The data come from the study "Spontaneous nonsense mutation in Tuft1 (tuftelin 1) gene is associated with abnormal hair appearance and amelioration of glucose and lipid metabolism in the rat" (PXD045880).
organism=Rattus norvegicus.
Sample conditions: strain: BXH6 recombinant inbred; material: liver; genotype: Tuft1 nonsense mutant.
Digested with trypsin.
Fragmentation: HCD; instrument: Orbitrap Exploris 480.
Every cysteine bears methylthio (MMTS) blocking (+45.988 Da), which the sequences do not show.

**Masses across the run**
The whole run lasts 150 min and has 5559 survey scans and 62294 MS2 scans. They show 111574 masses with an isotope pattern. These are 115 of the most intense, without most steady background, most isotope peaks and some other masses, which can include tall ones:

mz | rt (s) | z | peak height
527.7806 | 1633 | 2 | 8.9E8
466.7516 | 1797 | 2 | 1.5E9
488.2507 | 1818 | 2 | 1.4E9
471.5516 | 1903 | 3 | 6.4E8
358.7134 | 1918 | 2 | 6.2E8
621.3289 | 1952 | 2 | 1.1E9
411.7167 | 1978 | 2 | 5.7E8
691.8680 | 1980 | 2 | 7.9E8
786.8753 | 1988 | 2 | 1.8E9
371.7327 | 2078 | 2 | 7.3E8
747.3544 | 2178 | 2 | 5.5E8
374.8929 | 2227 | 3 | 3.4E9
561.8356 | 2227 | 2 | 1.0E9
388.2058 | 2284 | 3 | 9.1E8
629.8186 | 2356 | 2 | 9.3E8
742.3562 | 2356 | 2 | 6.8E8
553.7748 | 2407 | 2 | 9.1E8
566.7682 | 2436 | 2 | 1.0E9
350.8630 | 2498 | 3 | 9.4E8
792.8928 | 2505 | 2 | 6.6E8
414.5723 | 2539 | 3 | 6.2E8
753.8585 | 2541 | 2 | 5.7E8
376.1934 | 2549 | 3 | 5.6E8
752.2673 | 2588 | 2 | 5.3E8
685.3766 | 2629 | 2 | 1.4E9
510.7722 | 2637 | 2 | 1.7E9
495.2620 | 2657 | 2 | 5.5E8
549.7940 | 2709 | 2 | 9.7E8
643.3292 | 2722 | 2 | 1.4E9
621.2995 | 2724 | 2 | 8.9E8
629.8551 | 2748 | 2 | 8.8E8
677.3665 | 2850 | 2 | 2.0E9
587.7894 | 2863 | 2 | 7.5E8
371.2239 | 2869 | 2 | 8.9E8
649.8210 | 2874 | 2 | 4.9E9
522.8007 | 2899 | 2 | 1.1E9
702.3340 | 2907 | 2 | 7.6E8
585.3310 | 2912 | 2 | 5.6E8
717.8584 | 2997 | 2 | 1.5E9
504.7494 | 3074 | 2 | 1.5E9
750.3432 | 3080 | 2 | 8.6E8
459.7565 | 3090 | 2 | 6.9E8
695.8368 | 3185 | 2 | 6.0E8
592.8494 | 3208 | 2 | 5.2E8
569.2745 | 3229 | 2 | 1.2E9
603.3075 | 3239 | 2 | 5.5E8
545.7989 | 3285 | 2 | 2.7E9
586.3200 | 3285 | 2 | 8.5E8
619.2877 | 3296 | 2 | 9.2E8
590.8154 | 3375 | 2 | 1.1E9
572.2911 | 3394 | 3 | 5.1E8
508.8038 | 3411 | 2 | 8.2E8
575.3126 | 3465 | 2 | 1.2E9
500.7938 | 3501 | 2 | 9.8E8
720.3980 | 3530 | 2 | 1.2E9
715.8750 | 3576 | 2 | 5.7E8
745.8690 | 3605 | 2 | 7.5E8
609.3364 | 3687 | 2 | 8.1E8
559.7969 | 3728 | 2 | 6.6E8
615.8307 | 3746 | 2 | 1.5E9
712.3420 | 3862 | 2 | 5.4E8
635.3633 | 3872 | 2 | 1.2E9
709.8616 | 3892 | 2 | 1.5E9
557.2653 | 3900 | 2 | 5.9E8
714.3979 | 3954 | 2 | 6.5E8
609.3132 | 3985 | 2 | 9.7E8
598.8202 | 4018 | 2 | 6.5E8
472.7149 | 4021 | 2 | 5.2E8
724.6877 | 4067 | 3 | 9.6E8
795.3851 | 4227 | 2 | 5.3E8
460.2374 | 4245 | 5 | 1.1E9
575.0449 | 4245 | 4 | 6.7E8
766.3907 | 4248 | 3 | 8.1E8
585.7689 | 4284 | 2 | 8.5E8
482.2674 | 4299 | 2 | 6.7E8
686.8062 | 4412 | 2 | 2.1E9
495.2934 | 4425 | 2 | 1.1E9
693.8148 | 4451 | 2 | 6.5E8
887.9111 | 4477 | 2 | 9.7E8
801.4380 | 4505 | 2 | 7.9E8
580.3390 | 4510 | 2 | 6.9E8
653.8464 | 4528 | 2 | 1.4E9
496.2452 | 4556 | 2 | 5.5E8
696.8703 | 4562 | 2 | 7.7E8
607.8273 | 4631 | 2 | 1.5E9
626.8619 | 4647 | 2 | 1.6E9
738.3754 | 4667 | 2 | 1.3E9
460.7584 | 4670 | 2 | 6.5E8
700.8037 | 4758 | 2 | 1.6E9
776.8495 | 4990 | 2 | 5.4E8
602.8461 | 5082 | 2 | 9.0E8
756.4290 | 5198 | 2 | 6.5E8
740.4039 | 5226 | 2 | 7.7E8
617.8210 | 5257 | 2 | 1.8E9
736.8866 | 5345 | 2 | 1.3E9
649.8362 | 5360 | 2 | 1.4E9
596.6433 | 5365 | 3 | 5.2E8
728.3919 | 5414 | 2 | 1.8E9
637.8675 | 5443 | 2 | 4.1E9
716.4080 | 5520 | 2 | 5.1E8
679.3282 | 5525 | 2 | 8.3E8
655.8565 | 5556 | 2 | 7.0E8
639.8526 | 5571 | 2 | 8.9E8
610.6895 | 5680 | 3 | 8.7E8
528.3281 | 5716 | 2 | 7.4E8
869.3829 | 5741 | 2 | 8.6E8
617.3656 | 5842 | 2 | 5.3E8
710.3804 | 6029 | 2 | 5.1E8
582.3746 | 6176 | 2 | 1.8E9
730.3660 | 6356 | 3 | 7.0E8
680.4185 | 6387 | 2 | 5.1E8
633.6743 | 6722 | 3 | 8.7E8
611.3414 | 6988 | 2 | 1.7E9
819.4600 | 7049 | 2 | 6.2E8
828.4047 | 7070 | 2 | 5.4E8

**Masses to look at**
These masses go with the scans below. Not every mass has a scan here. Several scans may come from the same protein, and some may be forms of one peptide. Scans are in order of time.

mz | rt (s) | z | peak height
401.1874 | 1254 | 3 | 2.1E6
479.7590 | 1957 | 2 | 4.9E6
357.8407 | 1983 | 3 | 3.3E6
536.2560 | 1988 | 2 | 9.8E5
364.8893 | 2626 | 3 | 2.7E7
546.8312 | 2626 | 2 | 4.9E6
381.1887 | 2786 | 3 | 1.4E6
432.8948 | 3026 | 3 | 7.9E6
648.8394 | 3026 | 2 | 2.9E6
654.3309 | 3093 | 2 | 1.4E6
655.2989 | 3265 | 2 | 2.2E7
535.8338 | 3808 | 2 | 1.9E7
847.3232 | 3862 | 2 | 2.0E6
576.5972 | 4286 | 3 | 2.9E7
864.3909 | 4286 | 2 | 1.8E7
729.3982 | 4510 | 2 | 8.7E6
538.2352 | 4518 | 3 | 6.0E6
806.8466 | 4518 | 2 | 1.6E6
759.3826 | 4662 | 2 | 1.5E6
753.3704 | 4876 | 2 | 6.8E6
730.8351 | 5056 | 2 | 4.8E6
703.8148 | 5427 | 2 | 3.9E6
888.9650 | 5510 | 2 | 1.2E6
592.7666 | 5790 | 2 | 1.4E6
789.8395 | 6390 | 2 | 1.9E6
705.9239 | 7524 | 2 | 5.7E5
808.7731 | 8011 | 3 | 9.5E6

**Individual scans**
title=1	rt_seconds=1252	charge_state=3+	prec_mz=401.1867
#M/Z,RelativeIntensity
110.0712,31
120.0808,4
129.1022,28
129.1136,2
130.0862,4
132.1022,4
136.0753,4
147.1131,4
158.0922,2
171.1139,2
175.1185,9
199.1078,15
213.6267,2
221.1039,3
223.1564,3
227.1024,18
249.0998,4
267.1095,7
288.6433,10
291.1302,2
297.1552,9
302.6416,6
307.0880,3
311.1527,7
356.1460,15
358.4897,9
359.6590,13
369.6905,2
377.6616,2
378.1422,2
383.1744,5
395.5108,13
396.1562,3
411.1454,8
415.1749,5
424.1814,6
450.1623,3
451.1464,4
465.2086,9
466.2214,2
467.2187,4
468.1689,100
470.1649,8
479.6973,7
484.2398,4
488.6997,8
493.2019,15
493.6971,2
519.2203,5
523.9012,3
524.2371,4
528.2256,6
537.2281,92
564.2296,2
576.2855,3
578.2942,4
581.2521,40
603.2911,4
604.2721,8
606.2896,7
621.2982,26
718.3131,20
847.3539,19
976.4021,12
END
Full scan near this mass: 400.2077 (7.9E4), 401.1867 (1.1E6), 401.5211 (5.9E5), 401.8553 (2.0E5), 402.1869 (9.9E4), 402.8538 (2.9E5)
Candidates, best first:
1) KPEEHIGSCR (confidence 99%)
Source protein: Ectonucleotide pyrophosphatase/phosphodiesterase family member 3 (Enpp3, P97675)
Fragment ions:
* 468.1689 = y4+
* 537.2281 = y9++
* 581.2521 = y5+
* 110.0712 = H immonium
* 621.2982 = b5+
* 718.3131 = y6+
* 847.3539 = y7+
* 227.1024 = int. PE
* 199.1078 = int. PE-CO
* 493.2019 = int. PEEH
* 356.1460 = int. PEE
* 395.5108 = precursor-NH3+++
* 359.6590 = y6++
* 976.4021 = y8+
* 175.1185 = y1+
* 358.4897 = y9+++
* 411.1454 = y3+
* 488.6997 = y8++
* 604.2721 = b5-NH3+
* 311.1527 = b5++
* 267.1095 = int. EH
* 479.6973 = y8-H2O++
* 606.2896 = int. PEEHI
* 424.1814 = y7++
* 302.6416 = b5-NH3++
* 528.2256 = y9-H2O++
* 415.1749 = y7-H2O++
* 249.0998 = int. EH-H2O
* 484.2398 = b4+
* 603.2911 = b5-H2O+
* 451.1464 = y4-NH3+
* 450.1623 = y4-H2O+
* 307.0880 = y2-NH3+
* 291.1302 = y5++
* 129.1136 = R immonium
* 171.1139 = int. IG
* 564.2296 = y5-NH3+
* 158.0922 = y1-NH3+

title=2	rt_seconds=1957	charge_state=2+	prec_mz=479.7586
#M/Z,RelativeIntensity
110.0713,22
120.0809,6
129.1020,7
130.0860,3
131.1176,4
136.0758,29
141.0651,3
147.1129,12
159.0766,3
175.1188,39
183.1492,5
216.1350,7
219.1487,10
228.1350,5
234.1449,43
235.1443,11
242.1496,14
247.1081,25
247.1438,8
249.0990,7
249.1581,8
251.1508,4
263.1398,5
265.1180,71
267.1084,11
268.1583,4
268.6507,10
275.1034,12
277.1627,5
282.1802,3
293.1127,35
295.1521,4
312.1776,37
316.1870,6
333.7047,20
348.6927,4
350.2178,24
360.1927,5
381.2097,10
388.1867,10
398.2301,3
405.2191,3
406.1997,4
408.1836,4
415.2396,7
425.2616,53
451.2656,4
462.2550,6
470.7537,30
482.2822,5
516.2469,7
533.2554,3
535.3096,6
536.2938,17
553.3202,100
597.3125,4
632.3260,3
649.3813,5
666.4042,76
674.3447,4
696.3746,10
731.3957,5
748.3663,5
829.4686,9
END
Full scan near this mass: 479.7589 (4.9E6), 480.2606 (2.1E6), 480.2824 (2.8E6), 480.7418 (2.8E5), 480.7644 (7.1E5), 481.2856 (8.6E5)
Candidates, best first:
1) EYIQLHR (confidence 99%)
Source protein: von Willebrand factor A domain-containing protein 8 (Vwa8, A0A0G2K3W1)
Fragment ions:
* 553.3202 = y4+
* 666.4042 = y5+
* 265.1180 = a2+
* 425.2616 = y3+
* 175.1188 = y1+
* 312.1776 = y2+
* 293.1127 = b2+
* 470.7537 = precursor-H2O++
* 136.0758 = Y immonium
* 110.0713 = H immonium
* 333.7047 = y5++
* 536.2938 = y4-NH3+
* 242.1496 = int. IQ
* 275.1034 = b2-H2O+
* 268.6507 = y4-NH3++
* 388.1867 = b3-H2O+
* 829.4686 = y6+
* 415.2396 = y6++
* 516.2469 = b4-H2O+
* 535.3096 = y4-H2O+
* 277.1627 = y4++
* 649.3813 = y5-NH3+
* 251.1508 = int. LH
* 295.1521 = y2-NH3+
* 406.1997 = b3+

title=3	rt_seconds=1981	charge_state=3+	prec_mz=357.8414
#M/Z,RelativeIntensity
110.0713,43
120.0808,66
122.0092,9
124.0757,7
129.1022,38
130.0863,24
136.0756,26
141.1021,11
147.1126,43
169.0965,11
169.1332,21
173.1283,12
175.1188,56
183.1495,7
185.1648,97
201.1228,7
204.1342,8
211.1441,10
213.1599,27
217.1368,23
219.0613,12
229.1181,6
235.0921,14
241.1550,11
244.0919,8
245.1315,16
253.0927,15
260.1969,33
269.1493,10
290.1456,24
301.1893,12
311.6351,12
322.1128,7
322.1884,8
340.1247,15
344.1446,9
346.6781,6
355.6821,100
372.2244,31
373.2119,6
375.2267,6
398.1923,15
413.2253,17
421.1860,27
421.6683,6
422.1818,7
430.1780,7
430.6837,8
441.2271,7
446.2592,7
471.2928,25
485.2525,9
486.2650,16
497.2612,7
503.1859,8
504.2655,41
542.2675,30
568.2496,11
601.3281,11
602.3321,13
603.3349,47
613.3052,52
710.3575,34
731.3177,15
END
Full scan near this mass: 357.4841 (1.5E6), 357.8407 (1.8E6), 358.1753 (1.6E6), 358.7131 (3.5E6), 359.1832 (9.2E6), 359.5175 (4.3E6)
Candidates, best first:
1) VLCPAETHR (confidence 99%)
Source protein: von Willebrand factor A domain-containing protein 8 (Vwa8, A0A0G2K3W1)
Fragment ions:
* 355.6821 = y6++
* 185.1648 = a2+
* 175.1188 = y1+
* 613.3052 = y5+
* 110.0713 = H immonium
* 710.3575 = y6+
* 542.2675 = y4+
* 213.1599 = b2+
* 413.2253 = y3+
* 344.1446 = b3-H2O+
* 430.6837 = y7++ isotope
* 430.1780 = y7++
* 346.6781 = y6-H2O++
* 421.6683 = y7-NH3++
Likely co-fragmented peptide: SDHYFMDR, 3+, precursor 357.48. Ions: y2+ 290.1456, b3+ 340.1247, y3+ 421.1860, b4+ 503.1859, y5+ 731.3177

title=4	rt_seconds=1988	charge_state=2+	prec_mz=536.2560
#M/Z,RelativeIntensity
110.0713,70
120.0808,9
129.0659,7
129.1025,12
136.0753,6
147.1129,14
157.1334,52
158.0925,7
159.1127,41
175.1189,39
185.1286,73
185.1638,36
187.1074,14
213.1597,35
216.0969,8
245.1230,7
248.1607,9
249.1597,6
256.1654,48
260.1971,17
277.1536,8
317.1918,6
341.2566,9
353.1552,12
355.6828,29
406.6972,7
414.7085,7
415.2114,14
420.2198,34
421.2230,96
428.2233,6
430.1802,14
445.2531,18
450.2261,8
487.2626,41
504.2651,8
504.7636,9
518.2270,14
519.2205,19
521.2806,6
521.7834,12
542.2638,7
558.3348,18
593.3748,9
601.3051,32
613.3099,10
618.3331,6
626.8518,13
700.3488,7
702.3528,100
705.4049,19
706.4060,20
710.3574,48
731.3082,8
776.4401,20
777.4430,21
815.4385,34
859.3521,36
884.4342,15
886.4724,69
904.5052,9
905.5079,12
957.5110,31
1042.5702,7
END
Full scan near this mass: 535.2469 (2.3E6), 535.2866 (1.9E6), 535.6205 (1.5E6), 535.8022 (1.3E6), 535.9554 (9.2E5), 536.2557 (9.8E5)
The same neutral mass as scan 3, at another charge and at about the same time. The peaks in common include that scan's b2+, y1+, y4+, y5+, y6+, y6++ and y7++.
Candidates, best first:
1) VLCPAETHR (confidence 99%)
Source protein: von Willebrand factor A domain-containing protein 8 (Vwa8, A0A0G2K3W1)
Fragment ions:
* 110.0713 = H immonium
* 710.3574 = y6+
* 175.1189 = y1+
* 859.3521 = y7+
* 185.1638 = a2+
* 213.1597 = b2+
* 355.6828 = y6++
* 430.1802 = y7++
* 613.3099 = y5+
* 542.2638 = y4+
* 158.0925 = y1-NH3+

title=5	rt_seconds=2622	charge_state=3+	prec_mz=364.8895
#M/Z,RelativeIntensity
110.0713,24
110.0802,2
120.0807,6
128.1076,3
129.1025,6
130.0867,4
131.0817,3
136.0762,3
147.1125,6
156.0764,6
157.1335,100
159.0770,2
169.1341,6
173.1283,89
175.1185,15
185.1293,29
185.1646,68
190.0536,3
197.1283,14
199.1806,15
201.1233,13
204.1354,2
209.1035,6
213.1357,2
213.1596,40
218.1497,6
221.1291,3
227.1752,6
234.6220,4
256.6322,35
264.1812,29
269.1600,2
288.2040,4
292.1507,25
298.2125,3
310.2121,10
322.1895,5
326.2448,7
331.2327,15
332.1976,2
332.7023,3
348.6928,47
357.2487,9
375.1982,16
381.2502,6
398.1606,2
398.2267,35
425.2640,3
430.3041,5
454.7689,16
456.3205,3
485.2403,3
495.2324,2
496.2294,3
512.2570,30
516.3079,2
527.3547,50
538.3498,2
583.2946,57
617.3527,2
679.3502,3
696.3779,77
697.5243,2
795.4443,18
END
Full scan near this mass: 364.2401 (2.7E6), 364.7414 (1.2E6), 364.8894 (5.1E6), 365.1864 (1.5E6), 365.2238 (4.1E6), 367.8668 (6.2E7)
Candidates, best first:
1) ALIVLAHAER (confidence 99%)
Source protein: NAD(P)H dehydrogenase [quinone] 1 (Nqo1, P05982)
Fragment ions:
* 157.1335 = a2+
* 696.3779 = y6+
* 185.1646 = int. IV-CO
* 583.2946 = y5+
* 348.6928 = y6++
* 213.1596 = int. IV
* 256.6322 = y4++
* 398.2267 = y7++
* 512.2570 = y4+
* 185.1293 = b2+
* 292.1507 = y5++
* 110.0713 = H immonium
* 795.4443 = y7+
* 375.1982 = y3+
* 454.7689 = y8++
* 199.1806 = int. LI-CO
* 175.1185 = y1+
* 326.2448 = int. LIV
* 209.1035 = int. AH
* 227.1752 = int. LI
* 322.1895 = int. LAH
* 679.3502 = y6-NH3+
* 298.2125 = b3+
* 495.2324 = y4-NH3+

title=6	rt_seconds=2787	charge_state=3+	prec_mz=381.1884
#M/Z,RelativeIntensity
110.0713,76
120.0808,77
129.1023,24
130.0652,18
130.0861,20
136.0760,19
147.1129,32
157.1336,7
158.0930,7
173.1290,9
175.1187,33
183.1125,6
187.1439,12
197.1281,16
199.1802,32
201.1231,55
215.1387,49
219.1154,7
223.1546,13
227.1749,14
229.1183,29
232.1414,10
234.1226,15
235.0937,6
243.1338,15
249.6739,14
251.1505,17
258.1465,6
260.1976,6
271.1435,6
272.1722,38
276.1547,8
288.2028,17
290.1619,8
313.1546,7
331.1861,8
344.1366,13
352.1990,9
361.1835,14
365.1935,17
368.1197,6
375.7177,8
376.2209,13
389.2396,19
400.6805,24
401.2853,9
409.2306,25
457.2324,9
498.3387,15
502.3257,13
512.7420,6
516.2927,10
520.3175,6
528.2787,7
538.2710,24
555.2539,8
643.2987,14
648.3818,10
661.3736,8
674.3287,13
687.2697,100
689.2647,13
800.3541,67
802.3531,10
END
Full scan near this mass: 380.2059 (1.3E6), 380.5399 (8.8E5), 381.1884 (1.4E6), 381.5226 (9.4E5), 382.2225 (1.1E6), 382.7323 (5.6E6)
Candidates, best first:
1) VEILCEHPR (confidence 99%)
Source protein: Galectin (Lgalsl, B4F7A3)
Fragment ions:
* 687.2697 = y5+
* 110.0713 = H immonium
* 800.3541 = y6+
* 201.1231 = a2+
* 215.1387 = int. EI-CO
* 272.1722 = y2+
* 175.1187 = y1+
* 199.1802 = int. IL-CO
* 229.1183 = b2+
* 409.2306 = y3+
* 400.6805 = y6++
* 538.2710 = y4+
* 243.1338 = int. EI
* 227.1749 = int. IL
* 344.1366 = y5++
* 158.0930 = y1-NH3+
* 512.7420 = y8-H2O++

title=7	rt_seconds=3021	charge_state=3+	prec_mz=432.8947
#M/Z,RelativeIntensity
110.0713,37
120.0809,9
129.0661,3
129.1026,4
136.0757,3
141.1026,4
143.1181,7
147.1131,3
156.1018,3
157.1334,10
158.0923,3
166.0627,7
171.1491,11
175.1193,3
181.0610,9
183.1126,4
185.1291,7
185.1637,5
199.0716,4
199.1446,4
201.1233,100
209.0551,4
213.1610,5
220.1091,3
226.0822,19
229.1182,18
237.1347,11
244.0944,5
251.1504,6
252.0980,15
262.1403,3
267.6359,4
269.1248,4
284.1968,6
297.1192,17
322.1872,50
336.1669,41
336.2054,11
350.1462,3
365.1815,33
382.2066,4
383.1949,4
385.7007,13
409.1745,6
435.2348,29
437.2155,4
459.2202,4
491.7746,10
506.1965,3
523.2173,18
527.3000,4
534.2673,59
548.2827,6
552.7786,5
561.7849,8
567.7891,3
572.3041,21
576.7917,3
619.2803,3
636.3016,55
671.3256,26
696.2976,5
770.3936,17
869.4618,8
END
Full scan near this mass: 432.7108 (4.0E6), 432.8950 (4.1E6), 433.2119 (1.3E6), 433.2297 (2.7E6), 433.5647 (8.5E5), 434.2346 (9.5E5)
Candidates, best first:
1) ENAIVVHPDFR (confidence 99%)
Source protein: von Willebrand factor A domain-containing protein 8 (Vwa8, A0A0G2K3W1)
Fragment ions:
* 534.2673 = y4+
* 322.1872 = y2+
* 336.1669 = y5++
* 110.0713 = H immonium
* 435.2348 = y7++
* 671.3256 = y5+
* 226.0822 = b2-H2O+
* 297.1192 = b3-H2O+
* 770.3936 = y6+
* 385.7007 = y6++
* 237.1347 = int. VH
* 171.1491 = int. VV-CO
* 336.2054 = int. VVH
* 157.1334 = int. AI-CO
* 491.7746 = y8++
* 120.0809 = F immonium
* 869.4618 = y7+
* 561.7849 = b10++
* 185.1291 = int. AI
* 284.1968 = int. AIV
* 185.1637 = int. IV-CO
* 213.1610 = int. IV
* 244.0944 = b2+
* 552.7786 = b10-H2O++
* 382.2066 = b7++
* 437.2155 = y3+
* 267.6359 = y4++
* 527.3000 = y9++
* 199.1446 = int. VV
* 175.1193 = y1+
* 350.1462 = int. HPD
* 158.0923 = y1-NH3+

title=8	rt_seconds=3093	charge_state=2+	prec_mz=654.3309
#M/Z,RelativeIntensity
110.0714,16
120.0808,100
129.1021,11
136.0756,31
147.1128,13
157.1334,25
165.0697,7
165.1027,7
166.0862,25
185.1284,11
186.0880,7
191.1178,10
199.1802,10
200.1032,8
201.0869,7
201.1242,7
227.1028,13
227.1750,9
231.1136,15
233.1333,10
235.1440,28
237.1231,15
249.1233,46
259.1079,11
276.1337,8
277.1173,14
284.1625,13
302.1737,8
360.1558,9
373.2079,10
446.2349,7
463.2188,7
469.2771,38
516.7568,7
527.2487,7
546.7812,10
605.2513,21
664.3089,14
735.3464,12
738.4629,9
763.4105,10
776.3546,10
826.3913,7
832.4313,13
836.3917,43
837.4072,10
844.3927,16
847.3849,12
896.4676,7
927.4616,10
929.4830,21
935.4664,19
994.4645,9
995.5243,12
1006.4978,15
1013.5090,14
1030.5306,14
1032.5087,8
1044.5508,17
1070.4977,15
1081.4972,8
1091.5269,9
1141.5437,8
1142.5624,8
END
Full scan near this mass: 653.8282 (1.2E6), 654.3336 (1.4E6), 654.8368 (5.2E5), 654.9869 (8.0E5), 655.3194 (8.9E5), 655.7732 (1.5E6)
Candidates, best first:
1) TSLAVTASMPSSR (confidence 90%)
Source protein: Nuclear pore membrane glycoprotein 210 (Nup210, P11654)
Fragment ions:
* 836.3917 = y8+
* 935.4664 = y9+
* 1006.4978 = y10+
* 664.3089 = y6+
* 284.1625 = b3-H2O+
* 735.3464 = y7+
* 373.2079 = b4+
* 302.1737 = b3+
* 446.2349 = y4+

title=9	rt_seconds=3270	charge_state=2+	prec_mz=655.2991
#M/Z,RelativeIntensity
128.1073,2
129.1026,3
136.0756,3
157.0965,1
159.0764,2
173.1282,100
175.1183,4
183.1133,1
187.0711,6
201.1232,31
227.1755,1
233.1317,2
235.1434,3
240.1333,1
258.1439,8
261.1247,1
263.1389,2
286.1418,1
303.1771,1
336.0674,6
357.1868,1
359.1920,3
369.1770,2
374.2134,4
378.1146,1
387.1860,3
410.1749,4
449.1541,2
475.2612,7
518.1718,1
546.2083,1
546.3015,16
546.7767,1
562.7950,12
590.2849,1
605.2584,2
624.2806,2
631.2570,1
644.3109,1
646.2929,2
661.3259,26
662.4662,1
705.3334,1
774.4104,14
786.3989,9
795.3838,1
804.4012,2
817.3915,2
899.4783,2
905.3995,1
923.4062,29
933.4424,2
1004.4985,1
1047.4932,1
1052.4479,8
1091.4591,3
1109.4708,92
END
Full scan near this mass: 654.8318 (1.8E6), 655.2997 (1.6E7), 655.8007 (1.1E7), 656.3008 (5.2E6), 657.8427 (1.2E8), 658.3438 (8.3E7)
Candidates, best first:
1) TVGECLDATAQR (confidence 99%)
Source protein: Medium-chain acyl-CoA ligase ACSF2, mitochondrial (Acsf2, Q499N5)
Fragment ions:
* 173.1282 = a2+
* 1109.4708 = y10+
* 201.1232 = b2+
* 923.4062 = y8+
* 661.3259 = y6+
* 546.3015 = y5+
* 774.4104 = y7+
* 258.1439 = b3+
* 1052.4479 = y9+
* 475.2612 = y4+
* 187.0711 = int. GE
* 336.0674 = int. GEC
* 175.1183 = y1+
* 374.2134 = y3+
* 129.1026 = int. VG-CO
* 387.1860 = b4+
* 1091.4591 = y10-H2O+
* 359.1920 = a4+
* 159.0764 = int. GE-CO
* 369.1770 = b4-H2O+
* 646.2929 = precursor-H2O++
* 449.1541 = int. GECL
* 286.1418 = int. VGE
* 157.0965 = int. VG
* 518.1718 = b5-H2O+
* 183.1133 = b2-H2O+
* 303.1771 = y2+
* 378.1146 = int. CLD
* 240.1333 = b3-H2O+
* 905.3995 = y8-H2O+
* 631.2570 = b6-H2O+
* 357.1868 = y3-NH3+

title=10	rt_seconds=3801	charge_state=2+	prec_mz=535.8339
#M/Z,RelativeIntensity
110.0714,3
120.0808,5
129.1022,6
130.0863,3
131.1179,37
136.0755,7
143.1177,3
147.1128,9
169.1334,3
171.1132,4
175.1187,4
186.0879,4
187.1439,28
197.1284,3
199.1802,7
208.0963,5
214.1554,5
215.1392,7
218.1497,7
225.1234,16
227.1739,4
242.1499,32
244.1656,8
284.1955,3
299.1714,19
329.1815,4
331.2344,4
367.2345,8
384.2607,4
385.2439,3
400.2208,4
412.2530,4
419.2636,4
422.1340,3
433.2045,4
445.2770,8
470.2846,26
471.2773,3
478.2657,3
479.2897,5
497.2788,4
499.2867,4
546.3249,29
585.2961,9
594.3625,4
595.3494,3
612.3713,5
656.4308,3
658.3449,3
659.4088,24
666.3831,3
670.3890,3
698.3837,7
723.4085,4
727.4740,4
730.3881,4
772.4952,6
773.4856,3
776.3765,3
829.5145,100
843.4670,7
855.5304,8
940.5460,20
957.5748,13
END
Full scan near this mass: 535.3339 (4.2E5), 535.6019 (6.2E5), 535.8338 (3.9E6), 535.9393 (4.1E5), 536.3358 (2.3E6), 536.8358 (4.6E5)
Candidates, best first:
1) IQGLITNLAK (confidence 99%)
Source protein: Serine protease inhibitor A3N (Serpina3n, P09006)
Fragment ions:
* 829.5145 = y8+
* 242.1499 = b2+
* 546.3249 = y5+
* 187.1439 = int. IT-CO
* 470.2846 = y9-H2O++
* 659.4088 = y6+
* 940.5460 = y9-NH3+
* 299.1714 = b3+
* 225.1234 = b2-NH3+
* 957.5748 = y9+
* 147.1128 = y1+
* 445.2770 = y4+
* 199.1802 = int. LI-CO
* 215.1392 = int. IT
* 218.1497 = y2+
* 772.4952 = y7+
* 129.1022 = y1-H2O+
* 479.2897 = y9++
* 214.1554 = a2+
* 331.2344 = y3+
* 329.1815 = int. ITN
* 412.2530 = b4+
* 186.0879 = int. QG
* 384.2607 = a4+
* 227.1739 = int. LI
* 400.2208 = int. TNLA
* 723.4085 = b7-NH3+
* 171.1132 = int. GL
* 284.1955 = int. GLI
* 197.1284 = int. IT-H2O
* 143.1177 = int. GL-CO
* 130.0863 = y1-NH3+
* 385.2439 = int. GLIT

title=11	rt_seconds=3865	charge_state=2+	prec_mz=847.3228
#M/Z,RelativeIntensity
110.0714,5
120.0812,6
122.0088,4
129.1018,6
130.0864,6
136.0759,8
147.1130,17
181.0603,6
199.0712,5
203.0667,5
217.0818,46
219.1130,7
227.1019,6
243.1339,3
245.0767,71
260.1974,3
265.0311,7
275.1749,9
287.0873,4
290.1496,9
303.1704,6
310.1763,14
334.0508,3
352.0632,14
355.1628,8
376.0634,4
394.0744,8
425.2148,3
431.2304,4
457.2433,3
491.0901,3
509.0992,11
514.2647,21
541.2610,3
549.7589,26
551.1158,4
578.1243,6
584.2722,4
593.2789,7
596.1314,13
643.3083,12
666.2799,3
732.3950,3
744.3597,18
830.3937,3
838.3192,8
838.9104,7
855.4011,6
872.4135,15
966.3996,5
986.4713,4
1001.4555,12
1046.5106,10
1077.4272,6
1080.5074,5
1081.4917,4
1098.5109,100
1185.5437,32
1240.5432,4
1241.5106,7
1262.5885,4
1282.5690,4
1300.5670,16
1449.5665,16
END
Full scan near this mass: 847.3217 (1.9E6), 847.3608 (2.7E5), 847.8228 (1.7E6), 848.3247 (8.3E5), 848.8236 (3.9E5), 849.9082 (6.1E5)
Candidates, best first:
1) DECDSPEQTEGFYK (confidence 99%)
Source protein: Ribosomal L1 domain-containing protein 1 (Rsl1d1, Q7TQ86)
Fragment ions:
* 1098.5109 = y9+
* 245.0767 = b2+
* 217.0818 = a2+
* 1185.5437 = y10+
* 549.7589 = y9++
* 514.2647 = y4+
* 744.3597 = y6+
* 147.1130 = y1+
* 1300.5670 = y11+
* 1449.5665 = y12+
* 872.4135 = y7+
* 352.0632 = int. CDS
* 310.1763 = y2+
* 596.1314 = b5+
* 643.3083 = y5+
* 1001.4555 = y8+
* 509.0992 = b4+
* 355.1628 = int. PEQ
* 838.3192 = precursor-H2O++
* 394.0744 = b3+
* 136.0759 = Y immonium
* 265.0311 = int. CD
* 593.2789 = y10++
* 227.1019 = int. PE
* 129.1018 = y1-H2O+
* 130.0864 = y1-NH3+
* 120.0812 = F immonium
* 578.1243 = b5-H2O+
* 203.0667 = int. DS
* 1080.5074 = y9-H2O+
* 1081.4917 = y9-NH3+
* 584.2722 = y10-H2O++
* 376.0634 = b3-H2O+
* 1282.5690 = y11-H2O+
* 457.2433 = y3+
* 334.0508 = int. CDS-H2O
* 491.0901 = b4-H2O+

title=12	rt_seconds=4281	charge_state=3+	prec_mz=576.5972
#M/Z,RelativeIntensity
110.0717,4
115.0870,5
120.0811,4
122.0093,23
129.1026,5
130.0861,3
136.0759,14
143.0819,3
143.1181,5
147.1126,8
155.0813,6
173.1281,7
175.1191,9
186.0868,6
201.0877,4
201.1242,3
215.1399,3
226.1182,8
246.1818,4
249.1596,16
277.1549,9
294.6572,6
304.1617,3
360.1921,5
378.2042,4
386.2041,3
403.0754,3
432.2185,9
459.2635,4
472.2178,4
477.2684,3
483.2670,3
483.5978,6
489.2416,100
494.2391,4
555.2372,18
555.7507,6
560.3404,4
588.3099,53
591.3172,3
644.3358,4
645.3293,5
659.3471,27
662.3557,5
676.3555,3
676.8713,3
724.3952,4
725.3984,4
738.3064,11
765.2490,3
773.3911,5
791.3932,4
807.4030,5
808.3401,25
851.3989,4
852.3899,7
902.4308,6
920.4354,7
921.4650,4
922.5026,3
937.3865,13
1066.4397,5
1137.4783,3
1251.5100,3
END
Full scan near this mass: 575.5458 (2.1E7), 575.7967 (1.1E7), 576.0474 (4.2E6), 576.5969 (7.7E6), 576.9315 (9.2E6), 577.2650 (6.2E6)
Candidates, best first:
1) LYTVNAEECAVGQER (confidence 99%)
Source protein: Enoyl-CoA delta isomerase 2 (Eci3, A0A0G2K277)
Fragment ions:
* 489.2416 = y4+
* 588.3099 = y5+
* 659.3471 = y6+
* 808.3401 = y7+
* 249.1596 = a2+
* 136.0759 = Y immonium
* 937.3865 = y8+
* 175.1191 = y1+
* 432.2185 = y3+
* 277.1549 = b2+
* 173.1281 = int. TV-CO
* 920.4354 = b8+
* 294.6572 = y5++
* 186.0868 = int. NA
* 902.4308 = b8-H2O+
* 662.3557 = b6+
* 360.1921 = b3-H2O+
* 645.3293 = b6-NH3+
* 472.2178 = y4-NH3+
* 459.2635 = b4-H2O+
* 644.3358 = b6-H2O+
* 201.0877 = int. AE
* 378.2042 = b3+
* 791.3932 = b7+
* 304.1617 = y2+
* 591.3172 = b5+
* 201.1242 = int. TV
* 386.2041 = int. TVNA
* 1251.5100 = y11+
* 477.2684 = b4+

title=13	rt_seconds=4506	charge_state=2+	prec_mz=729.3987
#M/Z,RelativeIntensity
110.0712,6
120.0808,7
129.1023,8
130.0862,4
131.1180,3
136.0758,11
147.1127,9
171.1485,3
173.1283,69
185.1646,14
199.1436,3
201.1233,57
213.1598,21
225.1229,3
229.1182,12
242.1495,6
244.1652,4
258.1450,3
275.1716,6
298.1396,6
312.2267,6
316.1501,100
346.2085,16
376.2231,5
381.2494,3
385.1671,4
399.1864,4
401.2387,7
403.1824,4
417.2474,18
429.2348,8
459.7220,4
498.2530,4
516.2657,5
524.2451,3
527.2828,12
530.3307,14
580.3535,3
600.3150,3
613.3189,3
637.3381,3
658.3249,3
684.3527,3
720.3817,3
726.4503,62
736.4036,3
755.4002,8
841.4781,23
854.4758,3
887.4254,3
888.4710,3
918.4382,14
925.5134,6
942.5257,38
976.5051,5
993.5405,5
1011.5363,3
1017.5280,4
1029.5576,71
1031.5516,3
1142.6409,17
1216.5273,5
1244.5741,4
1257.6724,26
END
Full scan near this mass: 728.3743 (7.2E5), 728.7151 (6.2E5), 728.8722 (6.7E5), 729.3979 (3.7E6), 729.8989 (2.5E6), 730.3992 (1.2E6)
Candidates, best first:
1) SLDLSTDPVLAAQK (confidence 99%)
Source protein: Angiotensinogen (Agt, P01015)
Fragment ions:
* 316.1501 = b3+
* 1029.5576 = y10+
* 173.1283 = a2+
* 726.4503 = y7+
* 201.1233 = b2+
* 942.5257 = y9+
* 1257.6724 = y12+
* 841.4781 = y8+
* 417.2474 = y4+
* 1142.6409 = y11+
* 346.2085 = y3+
* 530.3307 = y5+
* 229.1182 = int. LD
* 147.1127 = y1+
* 129.1023 = y1-H2O+
* 429.2348 = b4+
* 401.2387 = a4+
* 275.1716 = y2+
* 298.1396 = b3-H2O+
* 516.2657 = b5+
* 498.2530 = b5-H2O+
* 130.0862 = y1-NH3+
* 258.1450 = y2-NH3+
* 381.2494 = int. PVLA
Likely co-fragmented peptide: VLVVGM(+15.99)GNSGTDIAVEASHLAK, 3+, precursor 728.72. Ions: b2+ 213.1598, b3+ 312.2267, y7+ 755.4002, y8+ 854.4758, y9+ 925.5134

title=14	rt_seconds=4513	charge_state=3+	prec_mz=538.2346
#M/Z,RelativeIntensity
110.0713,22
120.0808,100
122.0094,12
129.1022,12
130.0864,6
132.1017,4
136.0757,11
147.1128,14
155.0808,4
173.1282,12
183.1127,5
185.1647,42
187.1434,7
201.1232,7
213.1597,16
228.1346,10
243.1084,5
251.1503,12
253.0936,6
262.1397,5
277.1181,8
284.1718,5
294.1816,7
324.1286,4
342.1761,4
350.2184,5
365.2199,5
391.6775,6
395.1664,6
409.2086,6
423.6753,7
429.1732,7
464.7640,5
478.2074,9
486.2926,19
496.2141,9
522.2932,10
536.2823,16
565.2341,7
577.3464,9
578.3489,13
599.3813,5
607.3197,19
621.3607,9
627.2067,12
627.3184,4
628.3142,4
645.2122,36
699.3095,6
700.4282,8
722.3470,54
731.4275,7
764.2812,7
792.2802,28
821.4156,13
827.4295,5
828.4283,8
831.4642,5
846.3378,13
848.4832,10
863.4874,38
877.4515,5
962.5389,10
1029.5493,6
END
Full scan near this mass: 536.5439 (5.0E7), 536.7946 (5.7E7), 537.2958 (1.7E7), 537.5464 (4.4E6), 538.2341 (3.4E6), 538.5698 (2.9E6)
Candidates, best first:
1) HDAATCFVDAGNAFK (confidence 99%)
Source protein: Alpha-soluble NSF attachment protein (Napa, P54921)
Fragment ions:
* 120.0808 = F immonium
* 722.3470 = y7+
* 645.2122 = b6+
* 792.2802 = b7+
* 110.0713 = H immonium
* 607.3197 = y6+
* 536.2823 = y5+
* 147.1128 = y1+
* 821.4156 = y8+
* 627.2067 = b6-H2O+
* 129.1022 = y1-H2O+
* 478.2074 = b5-H2O+
* 496.2141 = b5+
* 294.1816 = y2+
* 764.2812 = a7+
* 253.0936 = b2+
* 395.1664 = b4+
* 130.0864 = y1-NH3+
* 365.2199 = y3+
* 183.1127 = y3++
* 243.1084 = int. AGN
* 324.1286 = b3+
Likely co-fragmented peptide: LNNLVLFDK, 2+, precursor 538.31. Ions: b2+ 228.1346, y2+ 262.1397, b3+ 342.1761, y3+ 409.2086, y4+ 522.2932, y5+ 621.3607, y7+ 848.4832

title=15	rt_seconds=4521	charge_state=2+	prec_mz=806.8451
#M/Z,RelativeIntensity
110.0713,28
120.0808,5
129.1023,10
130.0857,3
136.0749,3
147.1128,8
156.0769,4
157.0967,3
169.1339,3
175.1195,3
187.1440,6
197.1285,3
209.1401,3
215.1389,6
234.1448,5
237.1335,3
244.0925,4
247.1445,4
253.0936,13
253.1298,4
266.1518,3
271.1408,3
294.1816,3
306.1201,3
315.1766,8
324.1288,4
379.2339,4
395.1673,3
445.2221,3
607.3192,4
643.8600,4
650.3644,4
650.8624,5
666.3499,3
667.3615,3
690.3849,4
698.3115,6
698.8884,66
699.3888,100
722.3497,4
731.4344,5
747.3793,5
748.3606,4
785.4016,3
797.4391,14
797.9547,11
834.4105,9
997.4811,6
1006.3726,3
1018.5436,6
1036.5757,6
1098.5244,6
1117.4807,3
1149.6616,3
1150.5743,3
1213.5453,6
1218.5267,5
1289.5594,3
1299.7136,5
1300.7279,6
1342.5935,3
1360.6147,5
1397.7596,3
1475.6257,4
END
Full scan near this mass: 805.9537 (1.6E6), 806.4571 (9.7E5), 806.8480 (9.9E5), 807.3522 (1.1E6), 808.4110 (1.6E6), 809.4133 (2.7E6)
The same neutral mass as scan 14, at another charge and at about the same time. The peaks in common include that scan's b2+, b3+, b4+, y1+, y2+, y6+ and y7+.
Candidates, best first:
1) HDAATCFVDAGNAFK (confidence 99%)
Source protein: Alpha-soluble NSF attachment protein (Napa, P54921)
Fragment ions:
* 110.0713 = H immonium
* 253.0936 = b2+
* 129.1023 = y1-H2O+
* 147.1128 = y1+
* 1360.6147 = y13+
* 120.0808 = F immonium
* 1218.5267 = y11+
* 722.3497 = y7+
* 244.0925 = int. DAG
* 1475.6257 = y14+
* 324.1288 = b3+
* 607.3192 = y6+
* 1342.5935 = y13-H2O+
* 1289.5594 = y12+
* 130.0857 = y1-NH3+
* 395.1673 = b4+
* 1117.4807 = y10+
* 306.1201 = b3-H2O+
* 1006.3726 = b9+
* 294.1816 = y2+

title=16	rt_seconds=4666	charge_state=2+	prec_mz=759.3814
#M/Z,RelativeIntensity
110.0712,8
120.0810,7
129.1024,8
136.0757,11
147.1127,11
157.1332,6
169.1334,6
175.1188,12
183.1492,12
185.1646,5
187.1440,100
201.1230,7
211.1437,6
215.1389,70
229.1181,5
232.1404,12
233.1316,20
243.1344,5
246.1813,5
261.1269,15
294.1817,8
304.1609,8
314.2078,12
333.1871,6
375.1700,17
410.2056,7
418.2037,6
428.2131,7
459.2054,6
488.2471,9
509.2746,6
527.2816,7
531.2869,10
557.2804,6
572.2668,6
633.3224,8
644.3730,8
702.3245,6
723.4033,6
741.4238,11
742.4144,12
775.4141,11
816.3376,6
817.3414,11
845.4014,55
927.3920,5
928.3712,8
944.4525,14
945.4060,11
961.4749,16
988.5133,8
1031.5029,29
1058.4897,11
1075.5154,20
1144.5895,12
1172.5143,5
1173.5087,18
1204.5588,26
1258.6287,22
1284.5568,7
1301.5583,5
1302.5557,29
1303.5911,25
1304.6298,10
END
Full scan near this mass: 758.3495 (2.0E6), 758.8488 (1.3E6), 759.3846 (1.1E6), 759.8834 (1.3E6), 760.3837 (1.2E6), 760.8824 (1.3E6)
Candidates, best first:
1) TLVENGEMILADGR (confidence 90%)
Source protein: von Willebrand factor A domain-containing protein 8 (Vwa8, A0A0G2K3W1)
Fragment ions:
* 187.1440 = a2+
* 215.1389 = b2+
* 1204.5588 = y11+
* 1075.5154 = y10+
* 961.4749 = y9+
* 944.4525 = y9-NH3+
* 314.2078 = b3+
* 232.1404 = y2+
* 175.1188 = y1+
* 775.4141 = y7+
* 1058.4897 = y10-NH3+
* 531.2869 = y5+
* 644.3730 = y6+
* 418.2037 = y4+

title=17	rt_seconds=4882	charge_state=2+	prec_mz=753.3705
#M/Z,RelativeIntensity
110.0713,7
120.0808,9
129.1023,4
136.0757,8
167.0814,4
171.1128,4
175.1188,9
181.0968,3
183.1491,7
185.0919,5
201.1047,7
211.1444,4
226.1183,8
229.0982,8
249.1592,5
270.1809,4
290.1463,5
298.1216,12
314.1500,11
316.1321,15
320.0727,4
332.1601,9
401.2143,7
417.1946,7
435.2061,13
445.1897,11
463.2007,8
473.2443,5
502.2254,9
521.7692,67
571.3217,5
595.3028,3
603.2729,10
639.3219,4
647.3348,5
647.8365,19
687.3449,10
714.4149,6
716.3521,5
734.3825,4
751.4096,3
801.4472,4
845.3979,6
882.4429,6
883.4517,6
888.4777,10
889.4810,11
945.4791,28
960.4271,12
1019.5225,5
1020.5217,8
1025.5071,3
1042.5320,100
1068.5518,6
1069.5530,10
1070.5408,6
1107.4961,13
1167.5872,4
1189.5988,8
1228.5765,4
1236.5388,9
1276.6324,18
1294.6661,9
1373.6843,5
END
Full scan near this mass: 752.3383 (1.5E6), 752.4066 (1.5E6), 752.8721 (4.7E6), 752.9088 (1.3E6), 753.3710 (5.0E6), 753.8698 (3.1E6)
Candidates, best first:
1) LGVEFDEITPDDR (confidence 90%)
Source protein: Fatty acid-binding protein, adipocyte (Fabp4, P70623)
Fragment ions:
* 1107.4961 = y9+
* 960.4271 = y8+
* 603.2729 = y5+
* 175.1188 = y1+
* 502.2254 = y4+
* 120.0808 = F immonium
* 1236.5388 = y10+
* 845.3979 = y7+
* 716.3521 = y6+
* 290.1463 = y2+
* 270.1809 = b3+
* 171.1128 = b2+
Likely co-fragmented peptide: MPSFPPNYGLPER, 2+, precursor 752.87. Ions: b2+ 229.0982, b3+ 316.1321, y3+ 401.2143, b4+ 463.2007, y5+ 571.3217, y6+ 734.3825, y8+ 945.4791, y9+ 1042.5320, y10+ 1189.5988, y11+ 1276.6324, y12+ 1373.6843

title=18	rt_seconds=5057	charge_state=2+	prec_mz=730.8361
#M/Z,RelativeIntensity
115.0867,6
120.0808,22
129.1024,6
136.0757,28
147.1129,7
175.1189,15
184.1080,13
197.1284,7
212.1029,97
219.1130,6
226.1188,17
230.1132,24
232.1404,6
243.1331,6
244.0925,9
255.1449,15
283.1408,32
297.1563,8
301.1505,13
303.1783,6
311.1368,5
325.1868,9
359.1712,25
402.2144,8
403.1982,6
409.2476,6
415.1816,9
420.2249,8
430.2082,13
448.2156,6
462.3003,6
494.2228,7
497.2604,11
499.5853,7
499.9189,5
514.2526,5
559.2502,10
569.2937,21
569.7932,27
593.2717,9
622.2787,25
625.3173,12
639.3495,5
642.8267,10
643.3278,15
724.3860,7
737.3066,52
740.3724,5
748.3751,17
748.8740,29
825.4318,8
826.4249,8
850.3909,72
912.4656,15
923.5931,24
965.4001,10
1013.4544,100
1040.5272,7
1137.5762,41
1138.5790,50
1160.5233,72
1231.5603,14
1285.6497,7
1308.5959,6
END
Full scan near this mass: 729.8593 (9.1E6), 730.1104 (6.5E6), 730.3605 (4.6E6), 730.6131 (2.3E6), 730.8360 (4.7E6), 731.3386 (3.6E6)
Candidates, best first:
1) AGTAFYIDQCAVR (confidence 99%)
Source protein: von Willebrand factor A domain-containing protein 8 (Vwa8, A0A0G2K3W1)
Fragment ions:
* 1013.4544 = y8+
* 212.1029 = b3-H2O+
* 850.3909 = y7+
* 1160.5233 = y9+
* 737.3066 = y6+
* 283.1408 = b4-H2O+
* 136.0757 = Y immonium
* 622.2787 = y5+
* 230.1132 = b3+
* 120.0808 = F immonium
* 175.1189 = y1+
* 1231.5603 = y10+
* 301.1505 = b4+
* 430.2082 = b5-H2O+
* 244.0925 = int. DQ
* 593.2717 = b6-H2O+
* 420.2249 = a5+
* 494.2228 = y4+
* 448.2156 = b5+
* 219.1130 = int. AF
* 311.1368 = int. FY

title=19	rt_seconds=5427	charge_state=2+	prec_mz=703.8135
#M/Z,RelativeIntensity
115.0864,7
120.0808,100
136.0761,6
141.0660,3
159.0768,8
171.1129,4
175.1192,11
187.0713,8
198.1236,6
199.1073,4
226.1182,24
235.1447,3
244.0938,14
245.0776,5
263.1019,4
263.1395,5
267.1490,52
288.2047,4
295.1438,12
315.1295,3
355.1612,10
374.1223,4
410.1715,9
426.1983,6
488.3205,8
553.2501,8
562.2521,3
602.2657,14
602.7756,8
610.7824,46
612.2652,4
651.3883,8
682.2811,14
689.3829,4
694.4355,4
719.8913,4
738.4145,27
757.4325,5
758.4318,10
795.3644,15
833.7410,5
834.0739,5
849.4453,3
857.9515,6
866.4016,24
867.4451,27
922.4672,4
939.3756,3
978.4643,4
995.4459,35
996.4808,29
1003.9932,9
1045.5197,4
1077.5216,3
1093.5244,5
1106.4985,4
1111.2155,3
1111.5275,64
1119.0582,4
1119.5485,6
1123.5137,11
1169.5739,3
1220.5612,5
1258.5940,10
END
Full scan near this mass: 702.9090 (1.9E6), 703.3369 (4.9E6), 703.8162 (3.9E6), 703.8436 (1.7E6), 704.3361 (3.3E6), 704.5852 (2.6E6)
Candidates, best first:
1) ADPQEAINCLMR (confidence 99%)
Source protein: Alpha-soluble NSF attachment protein (Napa, P54921)
Fragment ions:
* 610.7824 = y10++
* 995.4459 = y8+
* 866.4016 = y7+
* 795.3644 = y6+
* 602.2657 = y10-NH3++
* 682.2811 = y5+
* 175.1192 = y1+
* 1123.5137 = y9+
* 355.1612 = int. PQE
* 159.0768 = a2+
* 187.0713 = b2+
* 553.2501 = y9-H2O++
* 426.1983 = int. PQEA
* 1220.5612 = y10+
* 612.2652 = b6+
* 562.2521 = y9++

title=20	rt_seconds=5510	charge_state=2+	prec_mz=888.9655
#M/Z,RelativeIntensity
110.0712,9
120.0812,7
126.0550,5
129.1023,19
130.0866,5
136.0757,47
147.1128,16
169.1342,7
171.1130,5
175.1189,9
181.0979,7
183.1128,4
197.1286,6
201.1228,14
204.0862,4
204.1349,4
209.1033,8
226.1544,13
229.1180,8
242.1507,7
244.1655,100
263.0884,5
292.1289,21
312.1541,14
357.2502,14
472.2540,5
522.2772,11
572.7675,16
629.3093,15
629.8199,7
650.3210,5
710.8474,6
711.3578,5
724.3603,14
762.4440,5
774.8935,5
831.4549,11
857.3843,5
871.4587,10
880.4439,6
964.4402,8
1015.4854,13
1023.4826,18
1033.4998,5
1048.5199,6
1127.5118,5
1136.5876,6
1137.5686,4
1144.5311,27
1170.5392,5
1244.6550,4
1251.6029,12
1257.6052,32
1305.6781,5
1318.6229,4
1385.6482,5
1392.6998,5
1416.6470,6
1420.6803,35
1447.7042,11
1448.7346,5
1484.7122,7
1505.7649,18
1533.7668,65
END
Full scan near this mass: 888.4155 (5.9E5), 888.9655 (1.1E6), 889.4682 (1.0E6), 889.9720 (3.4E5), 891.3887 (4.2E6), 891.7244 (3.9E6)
Candidates, best first:
1) DSLRPSMIDELYLPK (confidence 99%)
Source protein: Serine protease inhibitor A3N (Serpina3n, P09006)
Fragment ions:
* 244.1655 = y2+
* 1533.7668 = b13+
* 136.0757 = Y immonium
* 1420.6803 = b12+
* 1257.6052 = b11+
* 1144.5311 = b10+
* 129.1023 = y1-H2O+
* 1505.7649 = a13+
* 147.1128 = y1+
* 572.7675 = b10++
* 629.3093 = b11++
* 357.2502 = y3+
* 201.1228 = int. SL
* 226.1544 = y2-H2O+
* 1015.4854 = b9+
* 831.4549 = y14++
* 229.1180 = int. ID
* 710.8474 = b12++
* 880.4439 = precursor-NH3++
* 1305.6781 = y11+
* 130.0866 = y1-NH3+
* 472.2540 = b4+
* 762.4440 = y6+
* 1127.5118 = b10-NH3+
* 183.1128 = int. SL-H2O

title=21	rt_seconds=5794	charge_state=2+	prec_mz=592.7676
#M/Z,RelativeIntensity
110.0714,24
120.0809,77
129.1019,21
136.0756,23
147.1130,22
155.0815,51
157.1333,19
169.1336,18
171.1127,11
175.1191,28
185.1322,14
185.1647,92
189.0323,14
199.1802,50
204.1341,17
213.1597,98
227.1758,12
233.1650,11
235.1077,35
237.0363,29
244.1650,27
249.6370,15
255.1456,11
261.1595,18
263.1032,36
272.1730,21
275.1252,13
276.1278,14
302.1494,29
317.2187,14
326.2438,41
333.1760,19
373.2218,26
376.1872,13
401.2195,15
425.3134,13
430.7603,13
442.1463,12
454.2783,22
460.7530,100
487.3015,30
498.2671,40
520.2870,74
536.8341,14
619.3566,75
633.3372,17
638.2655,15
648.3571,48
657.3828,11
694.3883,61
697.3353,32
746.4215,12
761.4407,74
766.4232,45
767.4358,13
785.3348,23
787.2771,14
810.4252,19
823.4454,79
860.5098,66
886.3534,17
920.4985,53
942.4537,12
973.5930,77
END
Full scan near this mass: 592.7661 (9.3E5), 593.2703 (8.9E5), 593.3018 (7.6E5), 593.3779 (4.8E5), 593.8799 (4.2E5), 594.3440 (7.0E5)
Candidates, best first:
1) DCPGFVFTPR (confidence 99%)
Source protein: Guanylate cyclase soluble subunit alpha-1 (Gucy1a1, P19686)
Fragment ions:
* 460.7530 = y8++
* 823.4454 = y7+
* 120.0809 = F immonium
* 619.3566 = y5+
* 520.2870 = y4+
* 920.4985 = y8+
* 766.4232 = y6+
* 302.1494 = int. PGF
* 237.0363 = a2+
* 175.1191 = y1+
* 373.2218 = y3+
* 272.1730 = y2+
* 401.2195 = int. PGFV
* 255.1456 = y2-NH3+

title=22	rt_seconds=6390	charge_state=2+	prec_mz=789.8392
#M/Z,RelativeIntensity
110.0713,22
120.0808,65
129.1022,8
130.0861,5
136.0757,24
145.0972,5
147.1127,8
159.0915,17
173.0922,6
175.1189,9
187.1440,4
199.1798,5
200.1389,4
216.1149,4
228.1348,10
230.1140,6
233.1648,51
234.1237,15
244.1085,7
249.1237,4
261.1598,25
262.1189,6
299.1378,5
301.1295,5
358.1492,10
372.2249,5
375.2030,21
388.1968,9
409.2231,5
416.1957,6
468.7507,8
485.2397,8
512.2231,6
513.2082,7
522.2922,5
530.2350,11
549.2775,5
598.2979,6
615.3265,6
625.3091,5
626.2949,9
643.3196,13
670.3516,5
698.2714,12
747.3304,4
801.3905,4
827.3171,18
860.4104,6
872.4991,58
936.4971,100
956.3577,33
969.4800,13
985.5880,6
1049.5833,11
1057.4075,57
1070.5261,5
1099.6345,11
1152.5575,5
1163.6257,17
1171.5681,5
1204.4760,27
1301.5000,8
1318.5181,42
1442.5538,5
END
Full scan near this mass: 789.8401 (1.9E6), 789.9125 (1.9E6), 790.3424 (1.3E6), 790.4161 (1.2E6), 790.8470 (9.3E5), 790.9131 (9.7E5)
Candidates, best first:
1) FLNFTEECTSWR (confidence 99%)
Source protein: von Willebrand factor A domain-containing protein 8 (Vwa8, A0A0G2K3W1)
Fragment ions:
* 120.0808 = F immonium
* 1057.4075 = y8+
* 233.1648 = a2+
* 1318.5181 = y10+
* 956.3577 = y7+
* 1204.4760 = y9+
* 261.1598 = b2+
* 375.2030 = b3+
* 827.3171 = y6+
* 159.0915 = W immonium
* 234.1237 = int. NF-CO
* 698.2714 = y5+
* 228.1348 = int. LN
* 175.1189 = y1+
* 1301.5000 = y10-NH3+
* 262.1189 = int. NF
* 549.2775 = y4+
* 249.1237 = int. FT
* 200.1389 = int. LN-CO

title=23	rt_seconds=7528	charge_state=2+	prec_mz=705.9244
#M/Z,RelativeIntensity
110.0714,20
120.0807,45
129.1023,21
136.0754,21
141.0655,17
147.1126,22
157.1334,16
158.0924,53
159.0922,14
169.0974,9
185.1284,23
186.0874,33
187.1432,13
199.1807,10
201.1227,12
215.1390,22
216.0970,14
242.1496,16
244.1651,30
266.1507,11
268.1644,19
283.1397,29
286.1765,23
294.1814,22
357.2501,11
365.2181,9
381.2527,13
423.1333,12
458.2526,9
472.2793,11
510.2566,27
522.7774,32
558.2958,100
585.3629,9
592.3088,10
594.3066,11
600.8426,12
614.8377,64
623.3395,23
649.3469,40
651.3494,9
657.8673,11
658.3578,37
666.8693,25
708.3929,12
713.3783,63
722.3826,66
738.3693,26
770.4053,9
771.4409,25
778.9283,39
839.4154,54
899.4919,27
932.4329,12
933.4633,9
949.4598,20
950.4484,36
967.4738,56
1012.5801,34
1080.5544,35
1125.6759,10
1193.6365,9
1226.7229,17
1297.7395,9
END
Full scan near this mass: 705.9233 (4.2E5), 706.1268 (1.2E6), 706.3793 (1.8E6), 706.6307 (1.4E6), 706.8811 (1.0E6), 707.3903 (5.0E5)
Candidates, best first:
1) IATLLQWLDLPK (confidence 99%)
Source protein: Ectonucleotide pyrophosphatase/phosphodiesterase family member 3 (Enpp3, P97675)
Fragment ions:
* 1012.5801 = y8+
* 244.1651 = y2+
* 899.4919 = y7+
* 771.4409 = y6+
* 185.1284 = b2+
* 286.1765 = b3+
* 147.1126 = y1+
* 129.1023 = y1-H2O+
* 268.1644 = b3-H2O+
* 1226.7229 = y10+
* 157.1334 = a2+
* 159.0922 = W immonium
* 381.2527 = b4-H2O+
* 472.2793 = y4+
* 357.2501 = y3+
* 1125.6759 = y9+
* 585.3629 = y5+
* 1297.7395 = y11+

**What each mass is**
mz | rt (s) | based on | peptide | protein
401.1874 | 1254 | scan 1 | KPEEHIGSCR | Enpp3
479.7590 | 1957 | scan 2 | EYIQLHR | Vwa8
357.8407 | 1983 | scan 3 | VLCPAETHR | Vwa8
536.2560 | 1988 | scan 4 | VLCPAETHR | Vwa8
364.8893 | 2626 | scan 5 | ALIVLAHAER | Nqo1
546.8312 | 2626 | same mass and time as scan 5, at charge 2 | ALIVLAHAER | Nqo1
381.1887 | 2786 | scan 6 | VEILCEHPR | Lgalsl
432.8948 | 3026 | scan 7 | ENAIVVHPDFR | Vwa8
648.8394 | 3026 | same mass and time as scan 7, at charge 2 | ENAIVVHPDFR | Vwa8
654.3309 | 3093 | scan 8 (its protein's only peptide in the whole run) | TSLAVTASMPSSR | Nup210 (rests on one peptide)
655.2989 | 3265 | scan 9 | TVGECLDATAQR | Acsf2
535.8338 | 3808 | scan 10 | IQGLITNLAK | Serpina3n
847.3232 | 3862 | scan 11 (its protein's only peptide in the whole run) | DECDSPEQTEGFYK | Rsl1d1 (rests on one peptide)
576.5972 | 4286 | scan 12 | LYTVNAEECAVGQER | Eci3
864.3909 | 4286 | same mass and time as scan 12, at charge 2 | LYTVNAEECAVGQER | Eci3
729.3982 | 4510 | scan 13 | SLDLSTDPVLAAQK | Agt
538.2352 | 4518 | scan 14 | HDAATCFVDAGNAFK | Napa
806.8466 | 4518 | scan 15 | HDAATCFVDAGNAFK | Napa
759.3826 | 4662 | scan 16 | TLVENGEMILADGR | Vwa8
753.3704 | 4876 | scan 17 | LGVEFDEITPDDR | Fabp4
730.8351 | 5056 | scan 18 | AGTAFYIDQCAVR | Vwa8
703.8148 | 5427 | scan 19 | ADPQEAINCLMR | Napa
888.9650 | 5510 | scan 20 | DSLRPSMIDELYLPK | Serpina3n
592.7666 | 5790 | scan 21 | DCPGFVFTPR | Gucy1a1
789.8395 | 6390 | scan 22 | FLNFTEECTSWR | Vwa8
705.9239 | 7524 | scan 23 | IATLLQWLDLPK | Enpp3
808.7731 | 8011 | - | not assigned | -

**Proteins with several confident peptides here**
- Scans 1 and 23: 2 peptides of Ectonucleotide pyrophosphatase/phosphodiesterase family member 3 (Enpp3, P97675). These scans cover residues 47-56 and 300-311 of its 875 residues.
- Scans 2, 3, 4, 7, 16, 18 and 22: 6 peptides of von Willebrand factor A domain-containing protein 8 (Vwa8, A0A0G2K3W1). These scans cover residues 152-164, 802-808, 861-874, 887-897, 1062-1070 and 1093-1104 of its 1905 residues.
- Scans 10 and 20: 2 peptides of Serine protease inhibitor A3N (Serpina3n, P09006). These scans cover residues 190-199 and 299-313 of its 418 residues.
- Scans 14, 15 and 19: 2 peptides of Alpha-soluble NSF attachment protein (Napa, P54921). These scans cover residues 79-93 and 95-106 of its 295 residues.